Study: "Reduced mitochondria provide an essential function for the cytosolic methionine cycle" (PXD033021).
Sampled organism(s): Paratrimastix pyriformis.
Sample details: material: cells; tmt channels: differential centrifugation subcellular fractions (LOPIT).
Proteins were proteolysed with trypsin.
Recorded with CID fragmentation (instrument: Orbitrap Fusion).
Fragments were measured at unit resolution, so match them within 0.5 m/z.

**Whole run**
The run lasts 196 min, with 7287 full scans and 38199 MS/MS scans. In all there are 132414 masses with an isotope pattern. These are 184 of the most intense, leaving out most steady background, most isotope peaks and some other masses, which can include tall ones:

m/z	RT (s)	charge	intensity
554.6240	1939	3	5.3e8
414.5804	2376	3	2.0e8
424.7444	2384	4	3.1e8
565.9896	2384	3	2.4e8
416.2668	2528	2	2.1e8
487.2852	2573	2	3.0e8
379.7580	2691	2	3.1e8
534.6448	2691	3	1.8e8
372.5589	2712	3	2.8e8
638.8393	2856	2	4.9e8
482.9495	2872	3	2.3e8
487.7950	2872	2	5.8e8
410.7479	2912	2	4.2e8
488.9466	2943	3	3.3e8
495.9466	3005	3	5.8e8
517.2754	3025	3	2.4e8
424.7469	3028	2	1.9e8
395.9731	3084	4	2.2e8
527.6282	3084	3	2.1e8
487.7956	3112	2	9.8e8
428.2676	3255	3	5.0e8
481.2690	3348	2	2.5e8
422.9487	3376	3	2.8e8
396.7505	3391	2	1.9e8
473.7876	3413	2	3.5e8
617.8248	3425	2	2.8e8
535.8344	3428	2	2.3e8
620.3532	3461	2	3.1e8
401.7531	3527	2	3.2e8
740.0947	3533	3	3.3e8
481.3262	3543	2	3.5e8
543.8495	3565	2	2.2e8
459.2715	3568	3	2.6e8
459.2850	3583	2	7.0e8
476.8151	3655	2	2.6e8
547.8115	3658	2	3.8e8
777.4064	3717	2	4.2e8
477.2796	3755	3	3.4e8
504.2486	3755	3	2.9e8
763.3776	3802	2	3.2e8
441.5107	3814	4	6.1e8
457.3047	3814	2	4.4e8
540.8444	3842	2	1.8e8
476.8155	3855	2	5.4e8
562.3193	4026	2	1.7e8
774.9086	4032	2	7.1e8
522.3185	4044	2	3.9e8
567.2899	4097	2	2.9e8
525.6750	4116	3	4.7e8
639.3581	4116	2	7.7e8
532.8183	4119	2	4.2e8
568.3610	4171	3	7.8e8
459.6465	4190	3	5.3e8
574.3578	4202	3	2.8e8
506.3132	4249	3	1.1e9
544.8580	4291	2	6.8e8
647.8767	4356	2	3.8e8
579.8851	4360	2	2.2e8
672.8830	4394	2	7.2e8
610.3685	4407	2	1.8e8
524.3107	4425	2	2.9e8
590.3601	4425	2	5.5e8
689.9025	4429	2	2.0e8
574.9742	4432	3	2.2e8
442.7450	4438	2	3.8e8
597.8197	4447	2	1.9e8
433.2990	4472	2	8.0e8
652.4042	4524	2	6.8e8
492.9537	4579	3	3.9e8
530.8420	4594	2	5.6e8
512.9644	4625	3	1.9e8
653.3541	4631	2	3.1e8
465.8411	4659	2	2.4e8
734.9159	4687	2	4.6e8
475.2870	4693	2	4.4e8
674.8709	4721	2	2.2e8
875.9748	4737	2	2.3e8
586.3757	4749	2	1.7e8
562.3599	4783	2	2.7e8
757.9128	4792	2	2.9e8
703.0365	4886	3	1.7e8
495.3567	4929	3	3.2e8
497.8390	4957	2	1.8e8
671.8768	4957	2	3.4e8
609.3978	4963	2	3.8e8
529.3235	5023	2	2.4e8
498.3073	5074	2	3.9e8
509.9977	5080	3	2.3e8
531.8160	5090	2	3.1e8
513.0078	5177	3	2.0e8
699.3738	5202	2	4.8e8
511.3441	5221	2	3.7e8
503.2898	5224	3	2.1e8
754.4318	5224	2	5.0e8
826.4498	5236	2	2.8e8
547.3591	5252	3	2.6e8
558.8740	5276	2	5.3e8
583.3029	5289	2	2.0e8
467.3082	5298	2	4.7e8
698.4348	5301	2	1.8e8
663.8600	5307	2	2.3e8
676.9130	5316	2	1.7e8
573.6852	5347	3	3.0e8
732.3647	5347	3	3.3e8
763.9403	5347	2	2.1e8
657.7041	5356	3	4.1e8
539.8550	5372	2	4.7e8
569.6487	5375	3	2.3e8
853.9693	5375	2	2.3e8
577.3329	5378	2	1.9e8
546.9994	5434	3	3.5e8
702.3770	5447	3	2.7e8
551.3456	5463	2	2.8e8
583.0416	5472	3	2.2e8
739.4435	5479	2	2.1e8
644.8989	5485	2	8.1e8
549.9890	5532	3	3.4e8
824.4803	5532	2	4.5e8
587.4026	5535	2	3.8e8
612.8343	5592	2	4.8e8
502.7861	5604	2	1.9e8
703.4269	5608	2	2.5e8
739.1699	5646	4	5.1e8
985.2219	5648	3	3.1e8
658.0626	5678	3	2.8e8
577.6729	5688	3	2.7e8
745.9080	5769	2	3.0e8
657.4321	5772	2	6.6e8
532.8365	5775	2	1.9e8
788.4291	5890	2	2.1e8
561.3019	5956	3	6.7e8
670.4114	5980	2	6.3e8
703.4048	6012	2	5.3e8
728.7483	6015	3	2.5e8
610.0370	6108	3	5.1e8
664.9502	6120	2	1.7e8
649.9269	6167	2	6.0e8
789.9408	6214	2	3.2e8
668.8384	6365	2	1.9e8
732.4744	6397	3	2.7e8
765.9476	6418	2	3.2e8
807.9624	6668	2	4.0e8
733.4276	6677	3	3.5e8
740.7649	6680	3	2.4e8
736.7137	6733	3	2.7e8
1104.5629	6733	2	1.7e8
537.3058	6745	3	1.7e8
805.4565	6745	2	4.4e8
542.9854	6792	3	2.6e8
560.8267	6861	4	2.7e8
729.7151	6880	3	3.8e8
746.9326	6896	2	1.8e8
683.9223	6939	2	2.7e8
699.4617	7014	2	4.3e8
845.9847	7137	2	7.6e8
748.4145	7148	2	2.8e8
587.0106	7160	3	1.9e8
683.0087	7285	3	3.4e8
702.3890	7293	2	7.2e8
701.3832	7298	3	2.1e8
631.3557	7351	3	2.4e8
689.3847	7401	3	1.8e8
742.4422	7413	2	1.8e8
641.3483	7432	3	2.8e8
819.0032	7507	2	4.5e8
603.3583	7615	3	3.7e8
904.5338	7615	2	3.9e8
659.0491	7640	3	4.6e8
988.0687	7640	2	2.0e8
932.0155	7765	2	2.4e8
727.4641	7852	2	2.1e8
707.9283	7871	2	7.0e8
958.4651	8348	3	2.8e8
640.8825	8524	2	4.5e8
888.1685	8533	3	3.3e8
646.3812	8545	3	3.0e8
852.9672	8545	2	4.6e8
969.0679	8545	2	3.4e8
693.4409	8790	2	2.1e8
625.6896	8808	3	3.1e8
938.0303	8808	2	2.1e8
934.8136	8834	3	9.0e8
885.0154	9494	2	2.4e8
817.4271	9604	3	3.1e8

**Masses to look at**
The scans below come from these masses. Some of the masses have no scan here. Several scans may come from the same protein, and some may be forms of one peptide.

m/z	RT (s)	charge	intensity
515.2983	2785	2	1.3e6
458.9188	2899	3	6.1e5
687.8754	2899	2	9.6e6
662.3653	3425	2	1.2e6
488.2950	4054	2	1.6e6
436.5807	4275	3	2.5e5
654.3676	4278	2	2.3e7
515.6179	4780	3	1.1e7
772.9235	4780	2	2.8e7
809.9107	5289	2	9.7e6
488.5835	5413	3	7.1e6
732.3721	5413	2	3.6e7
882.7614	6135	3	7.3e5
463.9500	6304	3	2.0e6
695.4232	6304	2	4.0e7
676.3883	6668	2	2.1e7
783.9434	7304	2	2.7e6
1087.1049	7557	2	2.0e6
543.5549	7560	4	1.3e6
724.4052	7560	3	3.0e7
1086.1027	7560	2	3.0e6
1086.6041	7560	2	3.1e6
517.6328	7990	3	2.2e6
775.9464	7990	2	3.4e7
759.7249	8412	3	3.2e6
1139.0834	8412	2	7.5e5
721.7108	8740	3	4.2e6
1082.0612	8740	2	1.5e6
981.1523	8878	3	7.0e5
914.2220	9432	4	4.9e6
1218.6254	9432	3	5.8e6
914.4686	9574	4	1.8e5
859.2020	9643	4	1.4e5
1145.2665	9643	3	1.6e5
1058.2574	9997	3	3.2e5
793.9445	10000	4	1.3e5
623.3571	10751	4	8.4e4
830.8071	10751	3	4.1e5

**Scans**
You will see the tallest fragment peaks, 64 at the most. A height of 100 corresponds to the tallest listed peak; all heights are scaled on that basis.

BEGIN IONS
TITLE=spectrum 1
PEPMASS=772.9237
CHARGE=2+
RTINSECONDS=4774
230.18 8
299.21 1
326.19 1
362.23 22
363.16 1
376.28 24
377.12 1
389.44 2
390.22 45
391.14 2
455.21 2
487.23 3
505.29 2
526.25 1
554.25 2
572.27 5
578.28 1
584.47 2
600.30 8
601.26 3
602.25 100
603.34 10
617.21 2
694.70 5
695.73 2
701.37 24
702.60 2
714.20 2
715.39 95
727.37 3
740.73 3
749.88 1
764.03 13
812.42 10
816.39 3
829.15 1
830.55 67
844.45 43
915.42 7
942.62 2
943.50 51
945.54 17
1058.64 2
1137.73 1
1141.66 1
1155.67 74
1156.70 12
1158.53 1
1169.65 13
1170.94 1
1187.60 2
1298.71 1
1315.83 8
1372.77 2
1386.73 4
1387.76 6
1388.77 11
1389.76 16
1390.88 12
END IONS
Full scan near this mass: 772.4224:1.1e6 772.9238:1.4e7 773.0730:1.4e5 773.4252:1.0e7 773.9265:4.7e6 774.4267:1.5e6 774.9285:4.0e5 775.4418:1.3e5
Peak identities: y1 +K[TMT6plex] (376.28), y2 +E (505.29), y3 +P (602.25), y4 +V (701.37), y5 +E (830.55), y6 +D (945.54), y7 +I (1058.64), y8 +P (1155.67), b1 +[TMT6plex]-C[Carbamidomethyl] (390.22), b2 +P (487.23), b3 +I (600.30), b4 +D (715.39), b5 +E (844.45), b6 +V (943.50), b8 +PE (1169.65), y5-H2O (812.42), a1 (362.23), a3 (572.27), a5 (816.39), a6 (915.42), precursor-H2O++ (764.03), y1 iso1 (377.12), b1 iso1 (391.14), b3 iso1 (601.26), y3 iso1 (603.34), y8 iso1 (1156.70)
Peptide: [TMT6plex]-C[Carbamidomethyl]PIDEVPEK[TMT6plex]
Chance of being right: 0.99
Protein: Succinate-semialdehyde dehydrogenase, mitochondrial (PAPYR_1330, A0ABQ8UZC9)

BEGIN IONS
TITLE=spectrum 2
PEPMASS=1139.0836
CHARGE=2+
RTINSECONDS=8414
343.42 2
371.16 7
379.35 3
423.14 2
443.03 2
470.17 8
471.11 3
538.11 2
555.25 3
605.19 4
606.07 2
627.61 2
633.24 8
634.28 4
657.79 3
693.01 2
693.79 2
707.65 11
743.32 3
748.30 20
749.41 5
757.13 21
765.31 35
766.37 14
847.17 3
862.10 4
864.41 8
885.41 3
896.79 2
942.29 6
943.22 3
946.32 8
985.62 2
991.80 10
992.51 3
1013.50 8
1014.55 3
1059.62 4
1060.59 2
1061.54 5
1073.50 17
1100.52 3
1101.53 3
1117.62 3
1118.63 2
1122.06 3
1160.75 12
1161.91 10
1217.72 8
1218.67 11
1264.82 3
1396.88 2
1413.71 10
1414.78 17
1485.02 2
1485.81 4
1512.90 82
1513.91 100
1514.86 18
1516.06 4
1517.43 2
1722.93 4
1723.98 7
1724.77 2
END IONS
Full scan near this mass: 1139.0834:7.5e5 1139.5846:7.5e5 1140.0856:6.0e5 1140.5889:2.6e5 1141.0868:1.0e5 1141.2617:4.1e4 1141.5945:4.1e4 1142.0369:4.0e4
Peak identities: y4 (555.25), y6 +PI (765.31), y7 +V (864.41), y10 +GPV (1117.62), b5 (885.41), b6 +Q (1013.50), b7 +F (1160.75), b8 +G (1217.72), b9++ +P (657.79), b10 +V (1413.71), b10++ (707.65), b11 +V (1512.90), b11++ (757.13), b13 +PI (1722.93), b15++ +C[Carbamidomethyl]V (991.80), b16++ +Y (1073.50), y4-NH3 (538.11), y6-NH3 (748.30), y10-NH3 (1100.52), a6 (985.62), y6-NH3 iso1 (749.41), y6 iso1 (766.37), b6 iso1 (1014.55), y10 iso1 (1118.63), b7 iso1 (1161.91)
Peptide: [TMT6plex]-IFHEEQFGPVVPIC[Carbamidomethyl]VYN
Chance of being right: 0.99
Protein: Succinate-semialdehyde dehydrogenase, mitochondrial (PAPYR_1330, A0ABQ8UZC9)

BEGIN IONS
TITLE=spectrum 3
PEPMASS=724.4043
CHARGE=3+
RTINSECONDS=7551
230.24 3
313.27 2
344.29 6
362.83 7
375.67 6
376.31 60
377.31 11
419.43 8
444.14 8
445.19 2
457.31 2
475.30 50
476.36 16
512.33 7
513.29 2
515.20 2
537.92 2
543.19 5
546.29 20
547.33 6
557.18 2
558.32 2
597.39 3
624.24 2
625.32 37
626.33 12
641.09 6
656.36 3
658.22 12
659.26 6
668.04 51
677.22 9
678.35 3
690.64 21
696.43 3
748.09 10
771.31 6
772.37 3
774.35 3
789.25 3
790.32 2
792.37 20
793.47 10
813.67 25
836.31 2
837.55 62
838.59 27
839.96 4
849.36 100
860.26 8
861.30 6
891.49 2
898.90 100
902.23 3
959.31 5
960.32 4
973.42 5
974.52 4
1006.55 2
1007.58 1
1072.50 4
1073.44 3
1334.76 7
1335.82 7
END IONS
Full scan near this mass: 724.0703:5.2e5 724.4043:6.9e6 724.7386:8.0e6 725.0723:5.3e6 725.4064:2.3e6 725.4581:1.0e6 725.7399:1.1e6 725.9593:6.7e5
Peak identities: y1 +K[TMT6plex] (376.31), y2 +V (475.30), y3 +A (546.29), y4 +M (677.22), y5 +D (792.37), y6 +V (891.49), y7 +D (1006.55), y10 +PC[Carbamidomethyl]A (1334.76), y10++ (668.04), b1 +[TMT6plex]-N (344.29), b3 +PA (512.33), b4 +I (625.32), b6 +VL (837.55), b6++ (419.43), b11++ (690.64), b12++ +D (748.09), b13++ +M (813.67), b14++ +A (849.36), b15++ +V (898.90), y2-H2O (457.31), b14-H2O++ (839.96), a4 (597.39), a5 (696.43), y1 iso1 (377.31), y2 iso1 (476.36), b3 iso1 (513.29), y3 iso1 (547.33), b4 iso1 (626.33), y4 iso1 (678.35), y5 iso1 (793.47), b6 iso1 (838.59), y7 iso1 (1007.58), y10 iso1 (1335.82)
Peptide: [TMT6plex]-NPAIVLPC[Carbamidomethyl]ADVDMAVK[TMT6plex]
Chance of being right: 0.99
Protein: Succinate-semialdehyde dehydrogenase, mitochondrial (PAPYR_1330, A0ABQ8UZC9)

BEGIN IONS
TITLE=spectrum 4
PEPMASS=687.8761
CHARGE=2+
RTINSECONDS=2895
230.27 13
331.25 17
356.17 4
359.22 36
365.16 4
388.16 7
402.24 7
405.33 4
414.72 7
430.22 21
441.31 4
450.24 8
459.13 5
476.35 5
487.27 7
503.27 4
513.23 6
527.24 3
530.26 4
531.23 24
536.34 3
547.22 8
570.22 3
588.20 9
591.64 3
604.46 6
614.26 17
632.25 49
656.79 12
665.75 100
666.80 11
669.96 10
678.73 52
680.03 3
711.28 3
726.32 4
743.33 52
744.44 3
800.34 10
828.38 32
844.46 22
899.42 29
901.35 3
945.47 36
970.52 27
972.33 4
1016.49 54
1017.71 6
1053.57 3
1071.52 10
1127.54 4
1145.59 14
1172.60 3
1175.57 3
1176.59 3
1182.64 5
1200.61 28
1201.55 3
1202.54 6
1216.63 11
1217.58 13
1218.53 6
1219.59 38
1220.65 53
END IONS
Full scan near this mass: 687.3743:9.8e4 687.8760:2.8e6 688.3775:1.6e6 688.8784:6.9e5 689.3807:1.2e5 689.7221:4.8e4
Peak identities: y4 (476.35), y5 +A (547.22), y7 +PV (743.33), y8 +T (844.46), y9 +T (945.47), y10 +A (1016.49), b1 +[TMT6plex]-E (359.22), b2 +A (430.22), b3 +T (531.23), b4 +T (632.25), b6 +PV (828.38), b7 +A (899.42), b8 +A (970.52), b9 +T (1071.52), b10 +E (1200.61), y3-NH3 (388.16), y4-NH3 (459.13), y5-NH3 (530.26), y7-NH3 (726.32), b3-H2O (513.23), b4-H2O (614.26), b5-H2O (711.28), b9-H2O (1053.57), b10-H2O (1182.64), a1 (331.25), a2 (402.24), a3 (503.27), a4 (604.46), a10 (1172.60), precursor-H2O++ (678.73), y7 iso1 (744.44), b10 iso1 (1201.55)
Peptide: [TMT6plex]-EATTPVAATER
Chance of being right: 0.99
Protein: KRR1 small subunit processome component (PAPYR_3684, A0ABQ8UPA3)

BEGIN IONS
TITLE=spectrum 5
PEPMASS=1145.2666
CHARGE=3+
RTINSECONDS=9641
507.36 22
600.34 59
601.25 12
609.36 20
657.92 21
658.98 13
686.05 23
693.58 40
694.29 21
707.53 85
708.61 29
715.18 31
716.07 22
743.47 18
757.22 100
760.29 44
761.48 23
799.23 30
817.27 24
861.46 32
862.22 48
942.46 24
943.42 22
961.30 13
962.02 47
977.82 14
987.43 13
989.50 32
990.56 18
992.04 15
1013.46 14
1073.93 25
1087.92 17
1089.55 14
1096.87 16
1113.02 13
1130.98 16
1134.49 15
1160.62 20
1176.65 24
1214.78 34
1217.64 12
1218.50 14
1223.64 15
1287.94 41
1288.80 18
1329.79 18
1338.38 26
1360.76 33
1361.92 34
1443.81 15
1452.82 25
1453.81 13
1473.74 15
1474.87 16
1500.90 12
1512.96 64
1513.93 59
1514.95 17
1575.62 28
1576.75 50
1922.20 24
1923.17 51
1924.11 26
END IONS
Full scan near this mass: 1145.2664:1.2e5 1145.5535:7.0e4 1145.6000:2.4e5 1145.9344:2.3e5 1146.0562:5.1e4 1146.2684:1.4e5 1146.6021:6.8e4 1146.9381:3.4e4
Compared with scan 2, this peptide measures about 1156.63 Da heavier. The peaks in common include that scan's b6, b7, b8, b9++, b10++, b11 and b11++. Shifted by that mass: that scan's y6 to 1922.20 (y16 here).
Peak identities: y6 (760.29), y7 +T (861.46), y8 +Q (989.50), y12 (1452.82), y16 (1922.20), y16++ (961.30), b6 (1013.46), b6++ (507.36), b7 +F (1160.62), b8 +G (1217.64), b9++ +P (657.92), b10++ +V (707.53), b11 +V (1512.96), b11++ (757.22), b13++ +PI (862.22), b14++ +C[Carbamidomethyl] (942.46), y6-NH3 (743.47), b3-H2O or b8++ (609.36), y6 iso1 (761.48), y8 iso1 (990.56), y12 iso1 (1453.81), b11 iso1 (1513.93)
Peptide: [TMT6plex]-IFHEEQFGPVVPIC[Carbamidomethyl]VYNSVQTPLDFIR
Chance of being right: 0.90
Protein: Succinate-semialdehyde dehydrogenase, mitochondrial (PAPYR_1330, A0ABQ8UZC9)

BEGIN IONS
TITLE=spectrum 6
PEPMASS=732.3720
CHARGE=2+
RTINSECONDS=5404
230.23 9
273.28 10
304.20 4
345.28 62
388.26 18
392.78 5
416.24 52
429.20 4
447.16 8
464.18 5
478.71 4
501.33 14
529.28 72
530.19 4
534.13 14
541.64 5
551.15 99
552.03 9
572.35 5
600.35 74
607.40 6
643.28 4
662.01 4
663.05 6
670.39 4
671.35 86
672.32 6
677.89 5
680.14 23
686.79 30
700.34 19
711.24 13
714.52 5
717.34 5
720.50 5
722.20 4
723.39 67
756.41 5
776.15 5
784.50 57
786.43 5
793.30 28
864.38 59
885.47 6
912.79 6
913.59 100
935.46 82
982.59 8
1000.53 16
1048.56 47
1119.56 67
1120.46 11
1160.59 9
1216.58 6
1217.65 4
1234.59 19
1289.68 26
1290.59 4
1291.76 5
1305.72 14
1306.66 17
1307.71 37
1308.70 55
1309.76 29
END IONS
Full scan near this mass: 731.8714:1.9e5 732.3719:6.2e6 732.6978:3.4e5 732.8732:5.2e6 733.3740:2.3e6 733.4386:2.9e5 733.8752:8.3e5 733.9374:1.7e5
Peak identities: y2 +ER (304.20), y3 +C[Carbamidomethyl] (464.18), y4 +S (551.15), y5 +E (680.14), y6 +L (793.30), y7 +A (864.38), y8 +A (935.46), y9 +L (1048.56), y10 +A (1119.56), b1 +[TMT6plex]-D (345.28), b2 +A (416.24), b3 +L (529.28), b4 +A (600.35), b5 +A (671.35), b6 +L (784.50), b7 +E (913.59), b8 +S (1000.53), b9 +C[Carbamidomethyl] (1160.59), b10 +E (1289.68), y3-NH3 (447.16), y4-NH3 (534.13), b8-H2O (982.59), a2 (388.26), a3 (501.33), a4 (572.35), a6 (756.41), a7 (885.47), precursor-H2O++ (723.39), b3 iso1 (530.19), y4 iso1 (552.03), b5 iso1 (672.32), y10 iso1 (1120.46), b10 iso1 (1290.59)
Peptide: [TMT6plex]-DALAALESC[Carbamidomethyl]ER
Chance of being right: 0.99
Protein: Succinate-semialdehyde dehydrogenase, mitochondrial (PAPYR_1330, A0ABQ8UZC9)

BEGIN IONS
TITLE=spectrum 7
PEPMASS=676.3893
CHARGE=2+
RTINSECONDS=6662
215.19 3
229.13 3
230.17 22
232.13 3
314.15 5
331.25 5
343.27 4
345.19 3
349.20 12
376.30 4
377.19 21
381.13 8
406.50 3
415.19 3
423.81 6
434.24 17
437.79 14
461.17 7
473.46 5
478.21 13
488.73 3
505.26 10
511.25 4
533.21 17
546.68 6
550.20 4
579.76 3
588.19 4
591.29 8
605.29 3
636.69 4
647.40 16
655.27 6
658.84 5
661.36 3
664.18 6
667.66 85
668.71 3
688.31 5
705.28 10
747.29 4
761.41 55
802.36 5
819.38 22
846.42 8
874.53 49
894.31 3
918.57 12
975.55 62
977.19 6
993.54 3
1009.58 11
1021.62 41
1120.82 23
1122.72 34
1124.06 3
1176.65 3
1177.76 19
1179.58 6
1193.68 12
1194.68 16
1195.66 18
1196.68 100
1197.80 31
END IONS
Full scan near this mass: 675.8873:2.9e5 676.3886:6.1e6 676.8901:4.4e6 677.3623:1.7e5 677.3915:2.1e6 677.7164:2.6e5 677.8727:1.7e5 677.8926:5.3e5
Peak identities: y2 +GR (232.13), y3 +V (331.25), y4 +F (478.21), y5 +I (591.29), y6 +N (705.28), y7 +N (819.38), y8 +V (918.57), y9 +G (975.55), b1 +[TMT6plex]-F (377.19), b2 +G (434.24), b3 +V (533.21), b4 +N (647.40), b5 +N (761.41), b6 +I (874.53), b7 +F (1021.62), b8 +V (1120.82), b9 +G (1177.76), y2-NH3 (215.19), y3-NH3 (314.15), y4-NH3 (461.17), y6-NH3 (688.31), y7-NH3 (802.36), a1 (349.20), a3 (505.26), a7 (993.54), precursor-H2O++ (667.66)
Peptide: [TMT6plex]-FGVNNIFVGR
Chance of being right: 0.99
Protein: Proteasome subunit beta type-3 (PAPYR_2244, A0ABQ8UPX2)

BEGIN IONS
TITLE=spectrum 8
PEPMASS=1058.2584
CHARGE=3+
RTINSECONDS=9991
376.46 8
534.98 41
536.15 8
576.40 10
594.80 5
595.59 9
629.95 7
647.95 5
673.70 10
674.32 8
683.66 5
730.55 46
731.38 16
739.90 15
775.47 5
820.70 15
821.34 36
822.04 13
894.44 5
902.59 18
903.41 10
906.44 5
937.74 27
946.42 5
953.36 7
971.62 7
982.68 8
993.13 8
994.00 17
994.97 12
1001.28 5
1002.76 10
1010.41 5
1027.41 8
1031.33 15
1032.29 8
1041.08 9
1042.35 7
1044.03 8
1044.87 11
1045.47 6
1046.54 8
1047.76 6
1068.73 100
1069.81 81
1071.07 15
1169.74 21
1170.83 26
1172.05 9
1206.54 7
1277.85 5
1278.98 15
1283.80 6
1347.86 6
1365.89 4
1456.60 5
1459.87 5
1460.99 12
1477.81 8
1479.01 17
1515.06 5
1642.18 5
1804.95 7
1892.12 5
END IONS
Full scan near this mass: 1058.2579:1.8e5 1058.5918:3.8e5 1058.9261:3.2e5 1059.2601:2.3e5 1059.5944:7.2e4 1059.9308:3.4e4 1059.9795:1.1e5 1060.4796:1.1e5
Peak identities: y1 +K[TMT6plex] (376.46), y3 +SL (576.40), y5 +QA (775.47), y7 +PV (971.62), y8 +P (1068.73), y8++ (534.98), y9 +T (1169.74), y17++ (1041.08), b9 (1206.54), b10 +A (1277.85), b12 +SI (1477.81), b12++ (739.90), b13++ +Y (821.34), b14++ +Y (902.59), b16++ +SL (1002.76), b11-NH3 (1347.86), b12-H2O (1459.87), b12-H2O++ (730.55), b17-H2O++ (1044.03), b16-H2O++ or b16-NH3++ (994.00), y8 iso1 (1069.81)
Peptide: [TMT6plex]-TAFLQTDSIASIYYSLTPPVQASLK[TMT6plex]
Chance of being right: 0.90
Protein: Ran-binding protein 6 (PAPYR_8082, A0ABQ8UEQ8)

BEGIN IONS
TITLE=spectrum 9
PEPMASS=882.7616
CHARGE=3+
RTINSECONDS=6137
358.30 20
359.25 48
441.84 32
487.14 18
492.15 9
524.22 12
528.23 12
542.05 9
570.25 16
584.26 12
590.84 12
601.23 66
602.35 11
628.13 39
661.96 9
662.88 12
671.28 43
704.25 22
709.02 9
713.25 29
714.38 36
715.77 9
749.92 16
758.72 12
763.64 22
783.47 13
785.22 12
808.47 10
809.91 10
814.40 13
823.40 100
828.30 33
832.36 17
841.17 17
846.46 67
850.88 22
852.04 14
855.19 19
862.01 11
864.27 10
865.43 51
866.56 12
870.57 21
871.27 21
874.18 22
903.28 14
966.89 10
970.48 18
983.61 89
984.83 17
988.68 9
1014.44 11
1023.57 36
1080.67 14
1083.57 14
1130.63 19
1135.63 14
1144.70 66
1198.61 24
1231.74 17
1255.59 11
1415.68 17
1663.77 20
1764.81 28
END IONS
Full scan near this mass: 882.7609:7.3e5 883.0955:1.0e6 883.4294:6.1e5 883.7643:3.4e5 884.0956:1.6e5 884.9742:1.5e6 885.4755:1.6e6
Peak identities: y3 +PSR (359.25), y4 +Q (487.14), y5 +N (601.23), y6 +I (714.38), y8++ +PA (441.84), y9 +T (983.61), y10 +F (1130.63), y11 +T (1231.74), y18++ (988.68), b2 +[TMT6plex]-GA (358.30), b4 +PD (570.25), b5 +T (671.28), b8 +PSD (970.48), b9 +L (1083.57), b10 +D (1198.61), b11 +G (1255.59), b11++ (628.13), b12 +C[Carbamidomethyl] (1415.68), b13++ +T (758.72), b14 +F (1663.77), b14++ (832.36), b15 +T (1764.81), b17++ +PA (966.89), b18++ +I (1023.57), b19++ +N (1080.67), b20++ +Q (1144.70), y5-NH3 (584.26), y8-NH3 (865.43), b13-H2O++ (749.92), b14-H2O++ (823.40), b20-H2O++ (1135.63), y5 iso1 (602.35), y8-NH3 iso1 (866.56)
Peptide: [TMT6plex]-GAPDTPSDLDGC[Carbamidomethyl]TFTPAINQPSR
Chance of being right: 0.99
Protein: Uncharacterized protein (PAPYR_9716, A0ABQ8UCF6)

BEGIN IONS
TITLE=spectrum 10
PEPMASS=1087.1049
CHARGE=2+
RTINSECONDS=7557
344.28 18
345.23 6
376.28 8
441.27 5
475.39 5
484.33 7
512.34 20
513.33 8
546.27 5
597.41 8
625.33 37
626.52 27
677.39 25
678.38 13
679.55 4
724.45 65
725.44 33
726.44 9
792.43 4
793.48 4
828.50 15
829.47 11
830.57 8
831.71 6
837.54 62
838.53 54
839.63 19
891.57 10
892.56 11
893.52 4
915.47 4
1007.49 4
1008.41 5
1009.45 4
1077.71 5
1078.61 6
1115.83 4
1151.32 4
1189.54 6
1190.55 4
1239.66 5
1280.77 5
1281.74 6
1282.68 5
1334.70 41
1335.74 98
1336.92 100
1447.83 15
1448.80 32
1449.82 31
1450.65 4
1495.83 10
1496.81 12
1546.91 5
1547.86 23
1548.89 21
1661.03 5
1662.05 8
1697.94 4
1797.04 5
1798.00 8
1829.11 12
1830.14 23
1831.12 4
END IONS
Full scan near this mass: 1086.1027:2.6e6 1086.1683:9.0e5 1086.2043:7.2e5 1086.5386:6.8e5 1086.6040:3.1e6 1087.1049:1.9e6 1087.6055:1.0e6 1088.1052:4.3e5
Peak identities: y1 +K[TMT6plex] (376.28), y2 +V (475.39), y3 +A (546.27), y4 +M (677.39), y5 +D (792.43), y6 +V (891.57), y10 (1334.70), y11 +L (1447.83), y12 +V (1546.91), b1 +[TMT6plex]-N (344.28), b2 +P (441.27), b3 +A (512.34), b4 +I (625.33), b5 +V (724.45), b6 +L (837.54), b10 (1280.77), a3 (484.33), a4 (597.41), b3 iso1 (513.33), y4 iso1 (678.38), b5 iso1 (725.44)
Peptide: [TMT6plex]-NPAIVLPC[Carbamidomethyl]ADVDMAVK[TMT6plex] isolated at M+2
Chance of being right: 0.90
Could also be: [TMT6plex]-N[Deamidated]PAIVLPC[Carbamidomethyl]ADVDMAVK[TMT6plex] isolated at M+1, probability 0.05
The extra dalton could be deamidation or an isotope peak.
Protein: Succinate-semialdehyde dehydrogenase, mitochondrial (PAPYR_1330, A0ABQ8UZC9)

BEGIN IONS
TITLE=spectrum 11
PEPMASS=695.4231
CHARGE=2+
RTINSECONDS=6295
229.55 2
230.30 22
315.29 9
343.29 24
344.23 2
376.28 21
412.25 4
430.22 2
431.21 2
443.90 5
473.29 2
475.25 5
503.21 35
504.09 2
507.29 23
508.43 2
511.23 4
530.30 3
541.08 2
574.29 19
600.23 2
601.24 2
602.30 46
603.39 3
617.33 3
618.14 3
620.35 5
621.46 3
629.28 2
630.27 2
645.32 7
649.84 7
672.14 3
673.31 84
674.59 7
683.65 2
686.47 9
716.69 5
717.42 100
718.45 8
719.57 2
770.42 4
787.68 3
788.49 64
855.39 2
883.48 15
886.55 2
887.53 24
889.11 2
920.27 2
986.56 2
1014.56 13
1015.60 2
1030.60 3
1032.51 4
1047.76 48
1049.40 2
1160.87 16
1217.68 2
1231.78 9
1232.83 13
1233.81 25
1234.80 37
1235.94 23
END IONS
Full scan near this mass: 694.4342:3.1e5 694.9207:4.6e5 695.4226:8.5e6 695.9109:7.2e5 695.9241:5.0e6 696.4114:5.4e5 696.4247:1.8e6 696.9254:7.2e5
Peak identities: y1 +K[TMT6plex] (376.28), y2 +M (507.29), y3 +I (620.35), y4 +P (717.42), y5 +A (788.49), y6 +V (887.53), y7 +C[Carbamidomethyl] (1047.76), b1 +[TMT6plex]-L (343.29), b2 +C[Carbamidomethyl] (503.21), b3 +V (602.30), b4 +A (673.31), b5 +P (770.42), b6 +I (883.48), b7 +M (1014.56), y7-NH3 (1030.60), a1 (315.29), a2 (475.25), a3 (574.29), a4 (645.32), precursor-H2O++ (686.47), b2 iso1 (504.09), y2 iso1 (508.43), y3 iso1 (621.46), y4 iso1 (718.45), b7 iso1 (1015.60)
Peptide: [TMT6plex]-LC[Carbamidomethyl]VAPIMK[TMT6plex]
Chance of being right: 0.99
Protein: Succinate-semialdehyde dehydrogenase, mitochondrial (PAPYR_1330, A0ABQ8UZC9)

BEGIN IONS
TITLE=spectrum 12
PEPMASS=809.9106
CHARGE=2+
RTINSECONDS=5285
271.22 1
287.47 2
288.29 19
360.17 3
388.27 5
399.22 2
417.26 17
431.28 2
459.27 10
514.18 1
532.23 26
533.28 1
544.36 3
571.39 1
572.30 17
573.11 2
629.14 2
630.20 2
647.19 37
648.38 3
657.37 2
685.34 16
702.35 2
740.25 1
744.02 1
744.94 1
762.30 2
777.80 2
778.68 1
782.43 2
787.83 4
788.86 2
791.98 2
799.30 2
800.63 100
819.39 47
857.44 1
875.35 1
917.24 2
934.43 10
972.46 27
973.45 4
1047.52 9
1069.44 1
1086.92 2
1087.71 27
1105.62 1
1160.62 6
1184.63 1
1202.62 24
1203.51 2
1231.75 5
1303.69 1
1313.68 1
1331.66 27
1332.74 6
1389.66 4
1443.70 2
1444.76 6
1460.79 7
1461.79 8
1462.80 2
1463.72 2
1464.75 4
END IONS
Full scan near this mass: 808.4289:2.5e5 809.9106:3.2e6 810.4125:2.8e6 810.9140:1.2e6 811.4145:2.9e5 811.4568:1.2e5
Peak identities: y2 +IR (288.29), y3 +E (417.26), y4 +D (532.23), y5 +D (647.19), y7 +GD (819.39), y8 +D (934.43), y9 +L (1047.52), y10 +L (1160.62), y11 +A (1231.75), b2 +[TMT6plex]-GT (388.27), b3 +A (459.27), b5 +LL (685.34), b8 +DGD (972.46), b9 +D (1087.71), b10 +D (1202.62), b11 +E (1331.66), b12 +I (1444.76), y3-H2O (399.22), b6-H2O (782.43), b10-H2O (1184.63), b11-H2O (1313.68), a2 (360.17), a3 (431.28), a4 (544.36), y4 iso1 (533.28), y5 iso1 (648.38), b8 iso1 (973.45), b10 iso1 (1203.51)
Peptide: [TMT6plex]-GTALLDGDDDEIR
Chance of being right: 0.99
Protein: YhhN family (PAPYR_6996, A0ABQ8UJQ9)

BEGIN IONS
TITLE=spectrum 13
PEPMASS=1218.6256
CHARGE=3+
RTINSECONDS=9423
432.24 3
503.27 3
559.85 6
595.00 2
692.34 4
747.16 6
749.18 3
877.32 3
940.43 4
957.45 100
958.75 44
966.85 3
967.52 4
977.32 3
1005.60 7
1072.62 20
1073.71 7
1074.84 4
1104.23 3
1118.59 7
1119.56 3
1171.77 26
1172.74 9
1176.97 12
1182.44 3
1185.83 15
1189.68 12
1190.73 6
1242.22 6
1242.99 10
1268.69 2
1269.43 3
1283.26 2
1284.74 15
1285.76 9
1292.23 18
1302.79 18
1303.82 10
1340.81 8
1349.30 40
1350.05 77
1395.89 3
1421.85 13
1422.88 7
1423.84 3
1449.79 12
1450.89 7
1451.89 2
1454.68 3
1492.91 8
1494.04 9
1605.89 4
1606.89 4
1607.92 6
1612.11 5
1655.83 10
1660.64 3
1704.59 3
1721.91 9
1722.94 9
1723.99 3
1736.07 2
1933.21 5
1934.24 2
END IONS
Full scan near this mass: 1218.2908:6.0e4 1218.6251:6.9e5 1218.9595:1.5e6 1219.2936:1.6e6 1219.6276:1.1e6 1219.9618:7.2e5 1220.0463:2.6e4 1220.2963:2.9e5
Peak identities: y8 (957.45), y9 +D (1072.62), y10 +V (1171.77), y11 +L (1284.74), y12 +H (1421.85), y13 +A (1492.91), y13++ (747.16), y14 +I (1605.89), y17 +PTE (1933.21), y23++ (1268.69), y29++ (1612.11), y30++ +S (1655.83), b2 +[TMT6plex]-DS (432.24), b4 +PY (692.34), b7 +GQQ (1005.60), b8 +L (1118.59), b9 +A (1189.68), b10 +I (1302.79), b11 +F (1449.79), b13 +GT (1607.92), b14 +N (1721.91), b20++ (1185.83), b21++ +L (1242.22), b23++ +VD (1349.30), b29++ (1660.64), y21++ or b20-H2O++ (1176.97), y9 iso1 (1073.71), b8 iso1 (1119.56), y10 iso1 (1172.74), b9 iso1 (1190.73), b10 iso1 (1303.82), y12 iso1 (1422.88), b11 iso1 (1450.89), y13 iso1 (1494.04), y14 iso1 (1606.89), b14 iso1 (1722.94), y17 iso1 (1934.24)
Peptide: [TMT6plex]-DSPYGQQLAIFGTNPTEIAHLVDPLANQVC[Carbamidomethyl]R
Chance of being right: 0.99
Protein: Succinate-semialdehyde dehydrogenase, mitochondrial (PAPYR_1330, A0ABQ8UZC9)

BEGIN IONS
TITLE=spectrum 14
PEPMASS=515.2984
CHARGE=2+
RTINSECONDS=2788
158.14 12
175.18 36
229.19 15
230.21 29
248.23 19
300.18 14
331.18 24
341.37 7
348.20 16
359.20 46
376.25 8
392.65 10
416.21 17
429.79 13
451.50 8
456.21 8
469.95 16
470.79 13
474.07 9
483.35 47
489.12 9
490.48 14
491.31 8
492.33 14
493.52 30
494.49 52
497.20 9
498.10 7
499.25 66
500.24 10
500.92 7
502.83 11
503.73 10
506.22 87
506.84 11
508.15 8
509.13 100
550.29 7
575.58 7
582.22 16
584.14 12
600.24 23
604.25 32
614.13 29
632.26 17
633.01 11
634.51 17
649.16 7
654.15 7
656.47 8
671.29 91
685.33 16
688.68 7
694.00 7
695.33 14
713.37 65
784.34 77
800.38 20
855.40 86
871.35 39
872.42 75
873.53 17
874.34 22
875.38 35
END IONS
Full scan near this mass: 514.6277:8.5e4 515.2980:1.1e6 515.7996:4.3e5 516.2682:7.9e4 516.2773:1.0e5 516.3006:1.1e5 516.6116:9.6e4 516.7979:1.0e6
Peak identities: y1 +R (175.18), y7 (671.29), b1 +[TMT6plex]-E (359.20), b2 +G (416.21), b4 +PS (600.24), b5 +L (713.37), b6 +A (784.34), b7 +A (855.40), b4-H2O (582.22), b5-H2O (695.33), a1 (331.18), a5 (685.33), precursor-H2O++ (506.22)
Peptide: [TMT6plex]-EGPSLAAR
Chance of being right: 0.90
Protein: Uncharacterized protein (PAPYR_9716, A0ABQ8UCF6)

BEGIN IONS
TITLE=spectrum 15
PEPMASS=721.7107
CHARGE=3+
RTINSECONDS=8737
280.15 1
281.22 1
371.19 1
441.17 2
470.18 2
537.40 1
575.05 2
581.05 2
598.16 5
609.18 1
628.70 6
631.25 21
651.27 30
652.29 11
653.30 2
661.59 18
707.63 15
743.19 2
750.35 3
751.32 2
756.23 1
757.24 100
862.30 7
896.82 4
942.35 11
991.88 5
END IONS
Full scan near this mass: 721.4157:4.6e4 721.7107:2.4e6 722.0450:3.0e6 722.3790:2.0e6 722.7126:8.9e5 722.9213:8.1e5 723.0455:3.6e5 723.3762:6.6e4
Compared with scan 2, this peptide measures about 114.04 Da lighter. Shared peaks include scan 2's b10++, b11++ and b15++. Moved by the same mass: that scan's y6 to 651.27 (y5 here), y7 to 750.35 (y6 here).
Peak identities: y5 (651.27), y6 +V (750.35), b10++ (707.63), b11++ +V (757.24), b13++ +PI (862.30), b14++ +C[Carbamidomethyl] (942.35), b15++ +V (991.88), y5 iso1 (652.29), y6 iso1 (751.32)
Peptide: [TMT6plex]-IFHEEQFGPVVPIC[Carbamidomethyl]VY
Chance of being right: 0.99
Protein: Succinate-semialdehyde dehydrogenase, mitochondrial (PAPYR_1330, A0ABQ8UZC9)

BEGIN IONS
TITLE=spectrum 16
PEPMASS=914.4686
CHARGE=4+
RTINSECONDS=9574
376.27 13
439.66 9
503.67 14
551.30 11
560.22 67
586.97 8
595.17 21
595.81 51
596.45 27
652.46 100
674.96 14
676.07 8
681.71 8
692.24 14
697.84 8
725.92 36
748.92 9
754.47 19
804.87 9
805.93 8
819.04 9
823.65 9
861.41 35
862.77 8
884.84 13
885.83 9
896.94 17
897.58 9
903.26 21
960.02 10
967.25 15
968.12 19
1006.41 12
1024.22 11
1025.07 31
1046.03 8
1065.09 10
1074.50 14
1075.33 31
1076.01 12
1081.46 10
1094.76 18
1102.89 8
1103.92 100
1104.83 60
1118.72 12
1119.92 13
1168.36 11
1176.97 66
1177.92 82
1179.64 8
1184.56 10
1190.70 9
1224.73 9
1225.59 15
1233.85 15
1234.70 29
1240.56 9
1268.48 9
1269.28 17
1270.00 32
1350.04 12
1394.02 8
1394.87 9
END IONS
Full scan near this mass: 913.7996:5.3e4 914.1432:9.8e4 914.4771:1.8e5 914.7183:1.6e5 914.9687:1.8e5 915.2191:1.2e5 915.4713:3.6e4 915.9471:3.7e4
Peak identities: y17++ (967.25), y18++ +N (1024.22), y19++ +T (1074.50), y21++ +FG (1176.97), b4 (692.24), b7 +GQ[Deamidated]Q (1006.41), b9 +LA (1190.70), b9++ (595.81), b10++ +I (652.46), b11++ +F (725.92), b23++ (1350.04), b6-NH3 (861.41)
Peptide: [TMT6plex]-DSPYGQ[Deamidated]QLAIFGTNPTEIAHLVDPLANQVC[Carbamidomethyl]R
Chance of being right: 0.55
Could also be: [TMT6plex]-DSPYGQQ[Deamidated]LAIFGTNPTEIAHLVDPLANQVC[Carbamidomethyl]R, probability 0.30; another sequence or form, probability 0.15
These differ only in where the modification sits.
Protein: Succinate-semialdehyde dehydrogenase, mitochondrial (PAPYR_1330, A0ABQ8UZC9)

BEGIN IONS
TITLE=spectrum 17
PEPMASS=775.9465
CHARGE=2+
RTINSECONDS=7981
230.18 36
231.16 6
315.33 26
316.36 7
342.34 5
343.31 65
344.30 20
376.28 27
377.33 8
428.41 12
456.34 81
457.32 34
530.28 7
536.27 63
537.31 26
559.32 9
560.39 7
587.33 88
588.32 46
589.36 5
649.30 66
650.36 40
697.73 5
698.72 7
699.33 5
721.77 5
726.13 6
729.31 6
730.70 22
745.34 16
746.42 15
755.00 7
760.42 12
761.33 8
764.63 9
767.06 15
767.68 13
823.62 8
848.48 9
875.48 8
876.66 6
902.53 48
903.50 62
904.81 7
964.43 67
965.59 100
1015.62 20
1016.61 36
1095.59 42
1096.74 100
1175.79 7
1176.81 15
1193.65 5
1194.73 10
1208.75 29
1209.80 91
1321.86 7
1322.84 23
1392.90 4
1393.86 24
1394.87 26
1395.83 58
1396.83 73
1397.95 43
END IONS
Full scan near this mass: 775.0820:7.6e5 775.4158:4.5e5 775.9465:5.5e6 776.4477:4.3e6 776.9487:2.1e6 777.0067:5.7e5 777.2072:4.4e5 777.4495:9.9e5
Peak identities: y1 +K[TMT6plex] (376.28), y2 +C[Carbamidomethyl] (536.27), y3 +I (649.30), y5 +WE (964.43), y6 +M (1095.59), y7 +L (1208.75), b1 +[TMT6plex]-L (343.31), b2 +L (456.34), b3 +M (587.33), b5 +WE (902.53), b6 +I (1015.62), b7 +C[Carbamidomethyl] (1175.79), y4-H2O (760.42), a1 (315.33), a2 (428.41), a3 (559.32), precursor-H2O++ (767.06), y1 iso1 (377.33), b2 iso1 (457.32), y2 iso1 (537.31), b3 iso1 (588.32)
Peptide: [TMT6plex]-LLMWEIC[Carbamidomethyl]K[TMT6plex]
Chance of being right: 0.99
Protein: Succinate-semialdehyde dehydrogenase, mitochondrial (PAPYR_1330, A0ABQ8UZC9)

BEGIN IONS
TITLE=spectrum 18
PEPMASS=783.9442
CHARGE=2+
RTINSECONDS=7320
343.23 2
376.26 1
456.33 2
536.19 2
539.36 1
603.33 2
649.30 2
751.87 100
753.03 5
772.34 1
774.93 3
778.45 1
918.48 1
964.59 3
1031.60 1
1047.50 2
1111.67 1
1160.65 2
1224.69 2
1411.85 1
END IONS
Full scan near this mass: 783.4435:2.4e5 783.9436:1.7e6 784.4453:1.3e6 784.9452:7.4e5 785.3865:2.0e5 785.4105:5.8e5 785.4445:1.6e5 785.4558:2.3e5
Relative to scan 17, the neutral mass is about 16.00 Da heavier. Shared peaks include that scan's b1, b2, y1, y2, y3 and y5. Moved by the same mass: that scan's b3 to 603.33, b5 to 918.48, b6 to 1031.60.
Peak identities: y1 +K[TMT6plex] (376.26), y2 +C[Carbamidomethyl] (536.19), y3 +I (649.30), y5 +WE (964.59), b1 +[TMT6plex]-L (343.23), b2 +L (456.33), b3 +M[Oxidation] (603.33), b5 +WE (918.48), b6 +I (1031.60), precursor-H2O++ (774.93)
Peptide: [TMT6plex]-LLM[Oxidation]WEIC[Carbamidomethyl]K[TMT6plex]
Chance of being right: 0.90
Protein: Succinate-semialdehyde dehydrogenase, mitochondrial (PAPYR_1330, A0ABQ8UZC9)

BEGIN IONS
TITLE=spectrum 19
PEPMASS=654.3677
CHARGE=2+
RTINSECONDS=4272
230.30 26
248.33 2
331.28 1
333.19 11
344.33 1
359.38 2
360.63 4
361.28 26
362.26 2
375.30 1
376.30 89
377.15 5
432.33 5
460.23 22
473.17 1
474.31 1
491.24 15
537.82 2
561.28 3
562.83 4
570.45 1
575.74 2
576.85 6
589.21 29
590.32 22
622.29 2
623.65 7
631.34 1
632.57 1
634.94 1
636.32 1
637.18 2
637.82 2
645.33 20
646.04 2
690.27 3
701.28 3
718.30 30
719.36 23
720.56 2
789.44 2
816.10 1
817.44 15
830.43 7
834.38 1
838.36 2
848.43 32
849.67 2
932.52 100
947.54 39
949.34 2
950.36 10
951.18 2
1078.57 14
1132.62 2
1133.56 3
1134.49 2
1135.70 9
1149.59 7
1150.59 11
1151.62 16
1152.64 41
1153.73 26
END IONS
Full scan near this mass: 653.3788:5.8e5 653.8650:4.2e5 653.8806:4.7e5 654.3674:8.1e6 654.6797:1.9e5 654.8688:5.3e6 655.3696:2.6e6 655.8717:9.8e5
Peak identities: y1 +K[TMT6plex] (376.30), y2 +D (491.24), y3 +V (590.32), y4 +E (719.36), y4++ (360.63), y5 +E (848.43), y6 +V (947.54), b1 +[TMT6plex]-M (361.28), b2 +V (460.23), b3 +E (589.21), b4 +E (718.30), b5 +V (817.44), b6 +D (932.52), y5-H2O (830.43), a1 (333.19), a2 (432.33), a3 (561.28), a4 (690.27), a5 (789.44), precursor-H2O++ (645.33), b1 iso1 (362.26), y1 iso1 (377.15)
Peptide: [TMT6plex]-MVEEVDK[TMT6plex]
Chance of being right: 0.99
Protein: Succinate-semialdehyde dehydrogenase, mitochondrial (PAPYR_1330, A0ABQ8UZC9)

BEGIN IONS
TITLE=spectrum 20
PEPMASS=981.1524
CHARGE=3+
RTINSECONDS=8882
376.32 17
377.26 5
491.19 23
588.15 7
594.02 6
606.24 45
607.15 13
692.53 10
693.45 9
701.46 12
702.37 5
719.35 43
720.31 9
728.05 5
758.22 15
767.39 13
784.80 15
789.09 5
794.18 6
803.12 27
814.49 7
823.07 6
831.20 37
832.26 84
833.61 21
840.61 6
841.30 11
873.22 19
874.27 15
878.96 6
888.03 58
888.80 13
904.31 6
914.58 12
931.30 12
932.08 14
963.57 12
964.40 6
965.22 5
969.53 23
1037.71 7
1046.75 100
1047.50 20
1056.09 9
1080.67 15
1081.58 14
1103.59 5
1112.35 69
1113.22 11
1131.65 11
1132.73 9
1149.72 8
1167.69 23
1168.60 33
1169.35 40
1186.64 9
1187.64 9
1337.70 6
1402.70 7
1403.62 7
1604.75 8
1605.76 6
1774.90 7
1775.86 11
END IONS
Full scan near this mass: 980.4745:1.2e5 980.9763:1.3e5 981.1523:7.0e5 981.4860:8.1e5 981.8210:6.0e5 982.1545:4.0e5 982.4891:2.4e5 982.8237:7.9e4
Peak identities: y1 +K[TMT6plex] (376.32), y2 +D (491.19), y3 +D (606.24), y4 +I (719.35), y5 +I (832.26), y7 +TF (1080.67), y8 +S (1167.69), y10 +GL (1337.70), b5 (758.22), b6 +D (873.22), b9 +PDT (1186.64), b11 +SE (1402.70), b12++ +M (767.39), b13 +A (1604.75), b13++ (803.12), b14++ +G (831.20), b15 +L (1774.90), b15++ (888.03), b16++ +S (931.30), b19++ +TFI (1112.35), b20++ +I (1168.60), y3-H2O (588.15), y5-H2O (814.49), b9-NH3 (1169.35), b18-H2O++ (1046.75), y4-H2O or b11++ (701.46), y1 iso1 (377.26), y3 iso1 (607.15), y4 iso1 (720.31), b11 iso1 (1403.62), b13 iso1 (1605.76)
Peptide: [TMT6plex]-VQDADDPDTSEMAGLSTFIIDDK[TMT6plex]
Chance of being right: 0.99
Protein: Ran-binding protein 6 (PAPYR_8082, A0ABQ8UEQ8)

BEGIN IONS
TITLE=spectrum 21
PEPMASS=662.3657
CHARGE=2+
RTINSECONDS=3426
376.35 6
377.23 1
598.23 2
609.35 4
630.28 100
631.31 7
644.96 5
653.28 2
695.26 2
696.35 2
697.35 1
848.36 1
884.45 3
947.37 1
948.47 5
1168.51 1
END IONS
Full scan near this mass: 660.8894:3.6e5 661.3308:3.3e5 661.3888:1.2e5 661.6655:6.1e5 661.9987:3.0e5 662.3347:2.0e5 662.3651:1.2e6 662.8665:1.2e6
Peak identities: y1 +K[TMT6plex] (376.35), b6 (948.47), precursor-H2O++ (653.28)
Peptide: [TMT6plex]-M[Oxidation]VEEVDK[TMT6plex]
Chance of being right: 0.90
Protein: Succinate-semialdehyde dehydrogenase, mitochondrial (PAPYR_1330, A0ABQ8UZC9)

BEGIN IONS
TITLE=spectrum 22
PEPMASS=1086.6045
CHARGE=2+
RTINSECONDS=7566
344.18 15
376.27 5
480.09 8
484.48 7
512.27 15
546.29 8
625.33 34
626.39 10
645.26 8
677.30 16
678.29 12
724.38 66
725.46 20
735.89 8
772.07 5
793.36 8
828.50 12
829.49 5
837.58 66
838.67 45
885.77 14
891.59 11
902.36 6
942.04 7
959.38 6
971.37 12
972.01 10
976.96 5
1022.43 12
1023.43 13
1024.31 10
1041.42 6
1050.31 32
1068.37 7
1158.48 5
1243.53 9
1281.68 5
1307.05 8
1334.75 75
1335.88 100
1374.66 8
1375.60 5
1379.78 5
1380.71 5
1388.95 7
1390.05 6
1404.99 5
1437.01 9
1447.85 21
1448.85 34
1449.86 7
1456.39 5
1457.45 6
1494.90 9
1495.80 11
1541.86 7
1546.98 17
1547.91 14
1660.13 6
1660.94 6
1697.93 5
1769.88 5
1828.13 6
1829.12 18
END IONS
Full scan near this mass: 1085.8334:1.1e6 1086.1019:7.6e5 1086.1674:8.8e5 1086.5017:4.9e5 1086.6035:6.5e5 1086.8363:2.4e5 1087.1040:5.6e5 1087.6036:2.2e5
Peak identities: y1 +K[TMT6plex] (376.27), y3 +AV (546.29), y4 +M (677.30), y6 +VD (891.59), y10 (1334.75), y11 +L (1447.85), y12 +V (1546.98), y13 +I (1660.13), y15 +PA (1828.13), b1 +[TMT6plex]-N (344.18), b3 +PA (512.27), b4 +I (625.33), b5 +V (724.38), b6 +L (837.58), b11 (1379.78), b12 +D (1494.90), a3 (484.48), b4 iso1 (626.39), b5 iso1 (725.46), b6 iso1 (838.67), y12 iso1 (1547.91), y13 iso1 (1660.94)
Peptide: [TMT6plex]-NPAIVLPC[Carbamidomethyl]ADVDMAVK[TMT6plex] isolated at M+1
Chance of being right: 0.99
Protein: Succinate-semialdehyde dehydrogenase, mitochondrial (PAPYR_1330, A0ABQ8UZC9)

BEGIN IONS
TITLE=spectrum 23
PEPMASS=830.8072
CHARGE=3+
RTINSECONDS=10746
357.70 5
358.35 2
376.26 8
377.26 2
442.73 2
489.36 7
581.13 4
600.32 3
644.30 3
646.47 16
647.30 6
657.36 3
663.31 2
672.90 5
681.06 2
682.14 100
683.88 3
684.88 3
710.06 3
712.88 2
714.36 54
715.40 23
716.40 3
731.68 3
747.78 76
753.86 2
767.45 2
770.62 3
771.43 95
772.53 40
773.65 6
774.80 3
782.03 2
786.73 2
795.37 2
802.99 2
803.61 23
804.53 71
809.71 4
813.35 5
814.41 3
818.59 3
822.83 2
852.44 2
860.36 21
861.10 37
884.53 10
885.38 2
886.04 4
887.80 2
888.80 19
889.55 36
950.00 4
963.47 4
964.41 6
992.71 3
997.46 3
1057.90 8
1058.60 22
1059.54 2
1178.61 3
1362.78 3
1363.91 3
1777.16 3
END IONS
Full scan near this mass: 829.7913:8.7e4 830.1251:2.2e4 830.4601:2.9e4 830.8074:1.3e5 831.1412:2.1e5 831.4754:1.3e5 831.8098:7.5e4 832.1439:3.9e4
Peak identities: y1 +K[TMT6plex] (376.26), y2 +L (489.36), y4 +PQ (714.36), y4++ (357.70), y5 +G (771.43), y6 +L (884.53), y6++ (442.73), b7 (963.47), b9 +SQ (1178.61), b10++ +I (646.47), b11 +A (1362.78), b11++ (682.14), b12++ +M (747.78), b13++ +L (803.61), b14++ +L (860.36), b11-H2O++ (672.90), y14++ or b15++ (888.80), y1 iso1 (377.26), y5 iso1 (772.53), y6 iso1 (885.38), b11 iso1 (1363.91)
Peptide: [TMT6plex]-EGALDTFSQIAMLLGPQLK[TMT6plex]
Chance of being right: 0.99
Protein: Ran-binding protein 6 (PAPYR_8082, A0ABQ8UEQ8)

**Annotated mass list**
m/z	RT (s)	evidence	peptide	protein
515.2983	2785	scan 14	[TMT6plex]-EGPSLAAR	Uncharacterized protein (A0ABQ8UCF6)
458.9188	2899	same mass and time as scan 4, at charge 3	[TMT6plex]-EATTPVAATER	KRR1 small subunit processome component (A0ABQ8UPA3)
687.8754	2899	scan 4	[TMT6plex]-EATTPVAATER	KRR1 small subunit processome component (A0ABQ8UPA3)
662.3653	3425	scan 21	[TMT6plex]-M[Oxidation]VEEVDK[TMT6plex]	Succinate-semialdehyde dehydrogenase, mitochondrial (A0ABQ8UZC9)
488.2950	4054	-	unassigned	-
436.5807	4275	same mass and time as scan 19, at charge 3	[TMT6plex]-MVEEVDK[TMT6plex]	Succinate-semialdehyde dehydrogenase, mitochondrial (A0ABQ8UZC9)
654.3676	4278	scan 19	[TMT6plex]-MVEEVDK[TMT6plex]	Succinate-semialdehyde dehydrogenase, mitochondrial (A0ABQ8UZC9)
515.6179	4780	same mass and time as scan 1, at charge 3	[TMT6plex]-C[Carbamidomethyl]PIDEVPEK[TMT6plex]	Succinate-semialdehyde dehydrogenase, mitochondrial (A0ABQ8UZC9)
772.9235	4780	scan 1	[TMT6plex]-C[Carbamidomethyl]PIDEVPEK[TMT6plex]	Succinate-semialdehyde dehydrogenase, mitochondrial (A0ABQ8UZC9)
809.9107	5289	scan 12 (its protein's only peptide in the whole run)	[TMT6plex]-GTALLDGDDDEIR	YhhN family (A0ABQ8UJQ9) (rests on one peptide)
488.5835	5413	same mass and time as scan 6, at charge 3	[TMT6plex]-DALAALESC[Carbamidomethyl]ER	Succinate-semialdehyde dehydrogenase, mitochondrial (A0ABQ8UZC9)
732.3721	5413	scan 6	[TMT6plex]-DALAALESC[Carbamidomethyl]ER	Succinate-semialdehyde dehydrogenase, mitochondrial (A0ABQ8UZC9)
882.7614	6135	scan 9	[TMT6plex]-GAPDTPSDLDGC[Carbamidomethyl]TFTPAINQPSR	Uncharacterized protein (A0ABQ8UCF6)
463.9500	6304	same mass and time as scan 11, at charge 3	[TMT6plex]-LC[Carbamidomethyl]VAPIMK[TMT6plex]	Succinate-semialdehyde dehydrogenase, mitochondrial (A0ABQ8UZC9)
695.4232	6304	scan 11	[TMT6plex]-LC[Carbamidomethyl]VAPIMK[TMT6plex]	Succinate-semialdehyde dehydrogenase, mitochondrial (A0ABQ8UZC9)
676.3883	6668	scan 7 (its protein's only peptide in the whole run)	[TMT6plex]-FGVNNIFVGR	Proteasome subunit beta type-3 (A0ABQ8UPX2) (rests on one peptide)
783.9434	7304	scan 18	[TMT6plex]-LLM[Oxidation]WEIC[Carbamidomethyl]K[TMT6plex]	Succinate-semialdehyde dehydrogenase, mitochondrial (A0ABQ8UZC9)
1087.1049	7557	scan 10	[TMT6plex]-NPAIVLPC[Carbamidomethyl]ADVDMAVK[TMT6plex] isolated at M+2	Succinate-semialdehyde dehydrogenase, mitochondrial (A0ABQ8UZC9)
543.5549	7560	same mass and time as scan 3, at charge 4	[TMT6plex]-NPAIVLPC[Carbamidomethyl]ADVDMAVK[TMT6plex]	Succinate-semialdehyde dehydrogenase, mitochondrial (A0ABQ8UZC9)
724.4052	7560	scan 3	[TMT6plex]-NPAIVLPC[Carbamidomethyl]ADVDMAVK[TMT6plex]	Succinate-semialdehyde dehydrogenase, mitochondrial (A0ABQ8UZC9)
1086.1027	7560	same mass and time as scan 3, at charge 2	[TMT6plex]-NPAIVLPC[Carbamidomethyl]ADVDMAVK[TMT6plex]	Succinate-semialdehyde dehydrogenase, mitochondrial (A0ABQ8UZC9)
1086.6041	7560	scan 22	[TMT6plex]-NPAIVLPC[Carbamidomethyl]ADVDMAVK[TMT6plex] isolated at M+1	Succinate-semialdehyde dehydrogenase, mitochondrial (A0ABQ8UZC9)
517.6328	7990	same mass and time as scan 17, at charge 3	[TMT6plex]-LLMWEIC[Carbamidomethyl]K[TMT6plex]	Succinate-semialdehyde dehydrogenase, mitochondrial (A0ABQ8UZC9)
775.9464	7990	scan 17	[TMT6plex]-LLMWEIC[Carbamidomethyl]K[TMT6plex]	Succinate-semialdehyde dehydrogenase, mitochondrial (A0ABQ8UZC9)
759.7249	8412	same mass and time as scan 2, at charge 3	[TMT6plex]-IFHEEQFGPVVPIC[Carbamidomethyl]VYN	Succinate-semialdehyde dehydrogenase, mitochondrial (A0ABQ8UZC9)
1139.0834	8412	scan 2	[TMT6plex]-IFHEEQFGPVVPIC[Carbamidomethyl]VYN	Succinate-semialdehyde dehydrogenase, mitochondrial (A0ABQ8UZC9)
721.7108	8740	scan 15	[TMT6plex]-IFHEEQFGPVVPIC[Carbamidomethyl]VY	Succinate-semialdehyde dehydrogenase, mitochondrial (A0ABQ8UZC9)
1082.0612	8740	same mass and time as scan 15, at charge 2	[TMT6plex]-IFHEEQFGPVVPIC[Carbamidomethyl]VY	Succinate-semialdehyde dehydrogenase, mitochondrial (A0ABQ8UZC9)
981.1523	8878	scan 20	[TMT6plex]-VQDADDPDTSEMAGLSTFIIDDK[TMT6plex]	Ran-binding protein 6 (A0ABQ8UEQ8)
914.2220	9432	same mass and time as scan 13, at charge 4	[TMT6plex]-DSPYGQQLAIFGTNPTEIAHLVDPLANQVC[Carbamidomethyl]R	Succinate-semialdehyde dehydrogenase, mitochondrial (A0ABQ8UZC9)
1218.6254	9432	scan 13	[TMT6plex]-DSPYGQQLAIFGTNPTEIAHLVDPLANQVC[Carbamidomethyl]R	Succinate-semialdehyde dehydrogenase, mitochondrial (A0ABQ8UZC9)
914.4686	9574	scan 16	[TMT6plex]-DSPYGQ[Deamidated]QLAIFGTNPTEIAHLVDPLANQVC[Carbamidomethyl]R (site uncertain)	Succinate-semialdehyde dehydrogenase, mitochondrial (A0ABQ8UZC9)
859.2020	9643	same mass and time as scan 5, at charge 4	[TMT6plex]-IFHEEQFGPVVPIC[Carbamidomethyl]VYNSVQTPLDFIR	Succinate-semialdehyde dehydrogenase, mitochondrial (A0ABQ8UZC9)
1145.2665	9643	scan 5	[TMT6plex]-IFHEEQFGPVVPIC[Carbamidomethyl]VYNSVQTPLDFIR	Succinate-semialdehyde dehydrogenase, mitochondrial (A0ABQ8UZC9)
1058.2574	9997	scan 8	[TMT6plex]-TAFLQTDSIASIYYSLTPPVQASLK[TMT6plex]	Ran-binding protein 6 (A0ABQ8UEQ8)
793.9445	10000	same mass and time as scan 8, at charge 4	[TMT6plex]-TAFLQTDSIASIYYSLTPPVQASLK[TMT6plex]	Ran-binding protein 6 (A0ABQ8UEQ8)
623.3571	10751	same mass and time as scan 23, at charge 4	[TMT6plex]-EGALDTFSQIAMLLGPQLK[TMT6plex]	Ran-binding protein 6 (A0ABQ8UEQ8)
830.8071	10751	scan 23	[TMT6plex]-EGALDTFSQIAMLLGPQLK[TMT6plex]	Ran-binding protein 6 (A0ABQ8UEQ8)

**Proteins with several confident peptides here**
- Scans 1, 2, 3, 5, 6, 10, 11, 13, 15, 16, 17, 18, 19, 21 and 22: 10 peptides of Succinate-semialdehyde dehydrogenase, mitochondrial (PAPYR_1330, A0ABQ8UZC9). These scans cover residues 37-45, 102-112, 150-157, 270-277, 316-331, 365-371 and 439-496 of its 568 residues.
- Scans 8, 20 and 23: 3 peptides of Ran-binding protein 6 (PAPYR_8082, A0ABQ8UEQ8). These scans cover residues 131-155, 214-232 and 748-770 of its 1201 residues.
- Scans 9 and 14: 2 peptides of Uncharacterized protein (PAPYR_9716, A0ABQ8UCF6). These scans cover residues 371-393 and 450-457 of its 535 residues.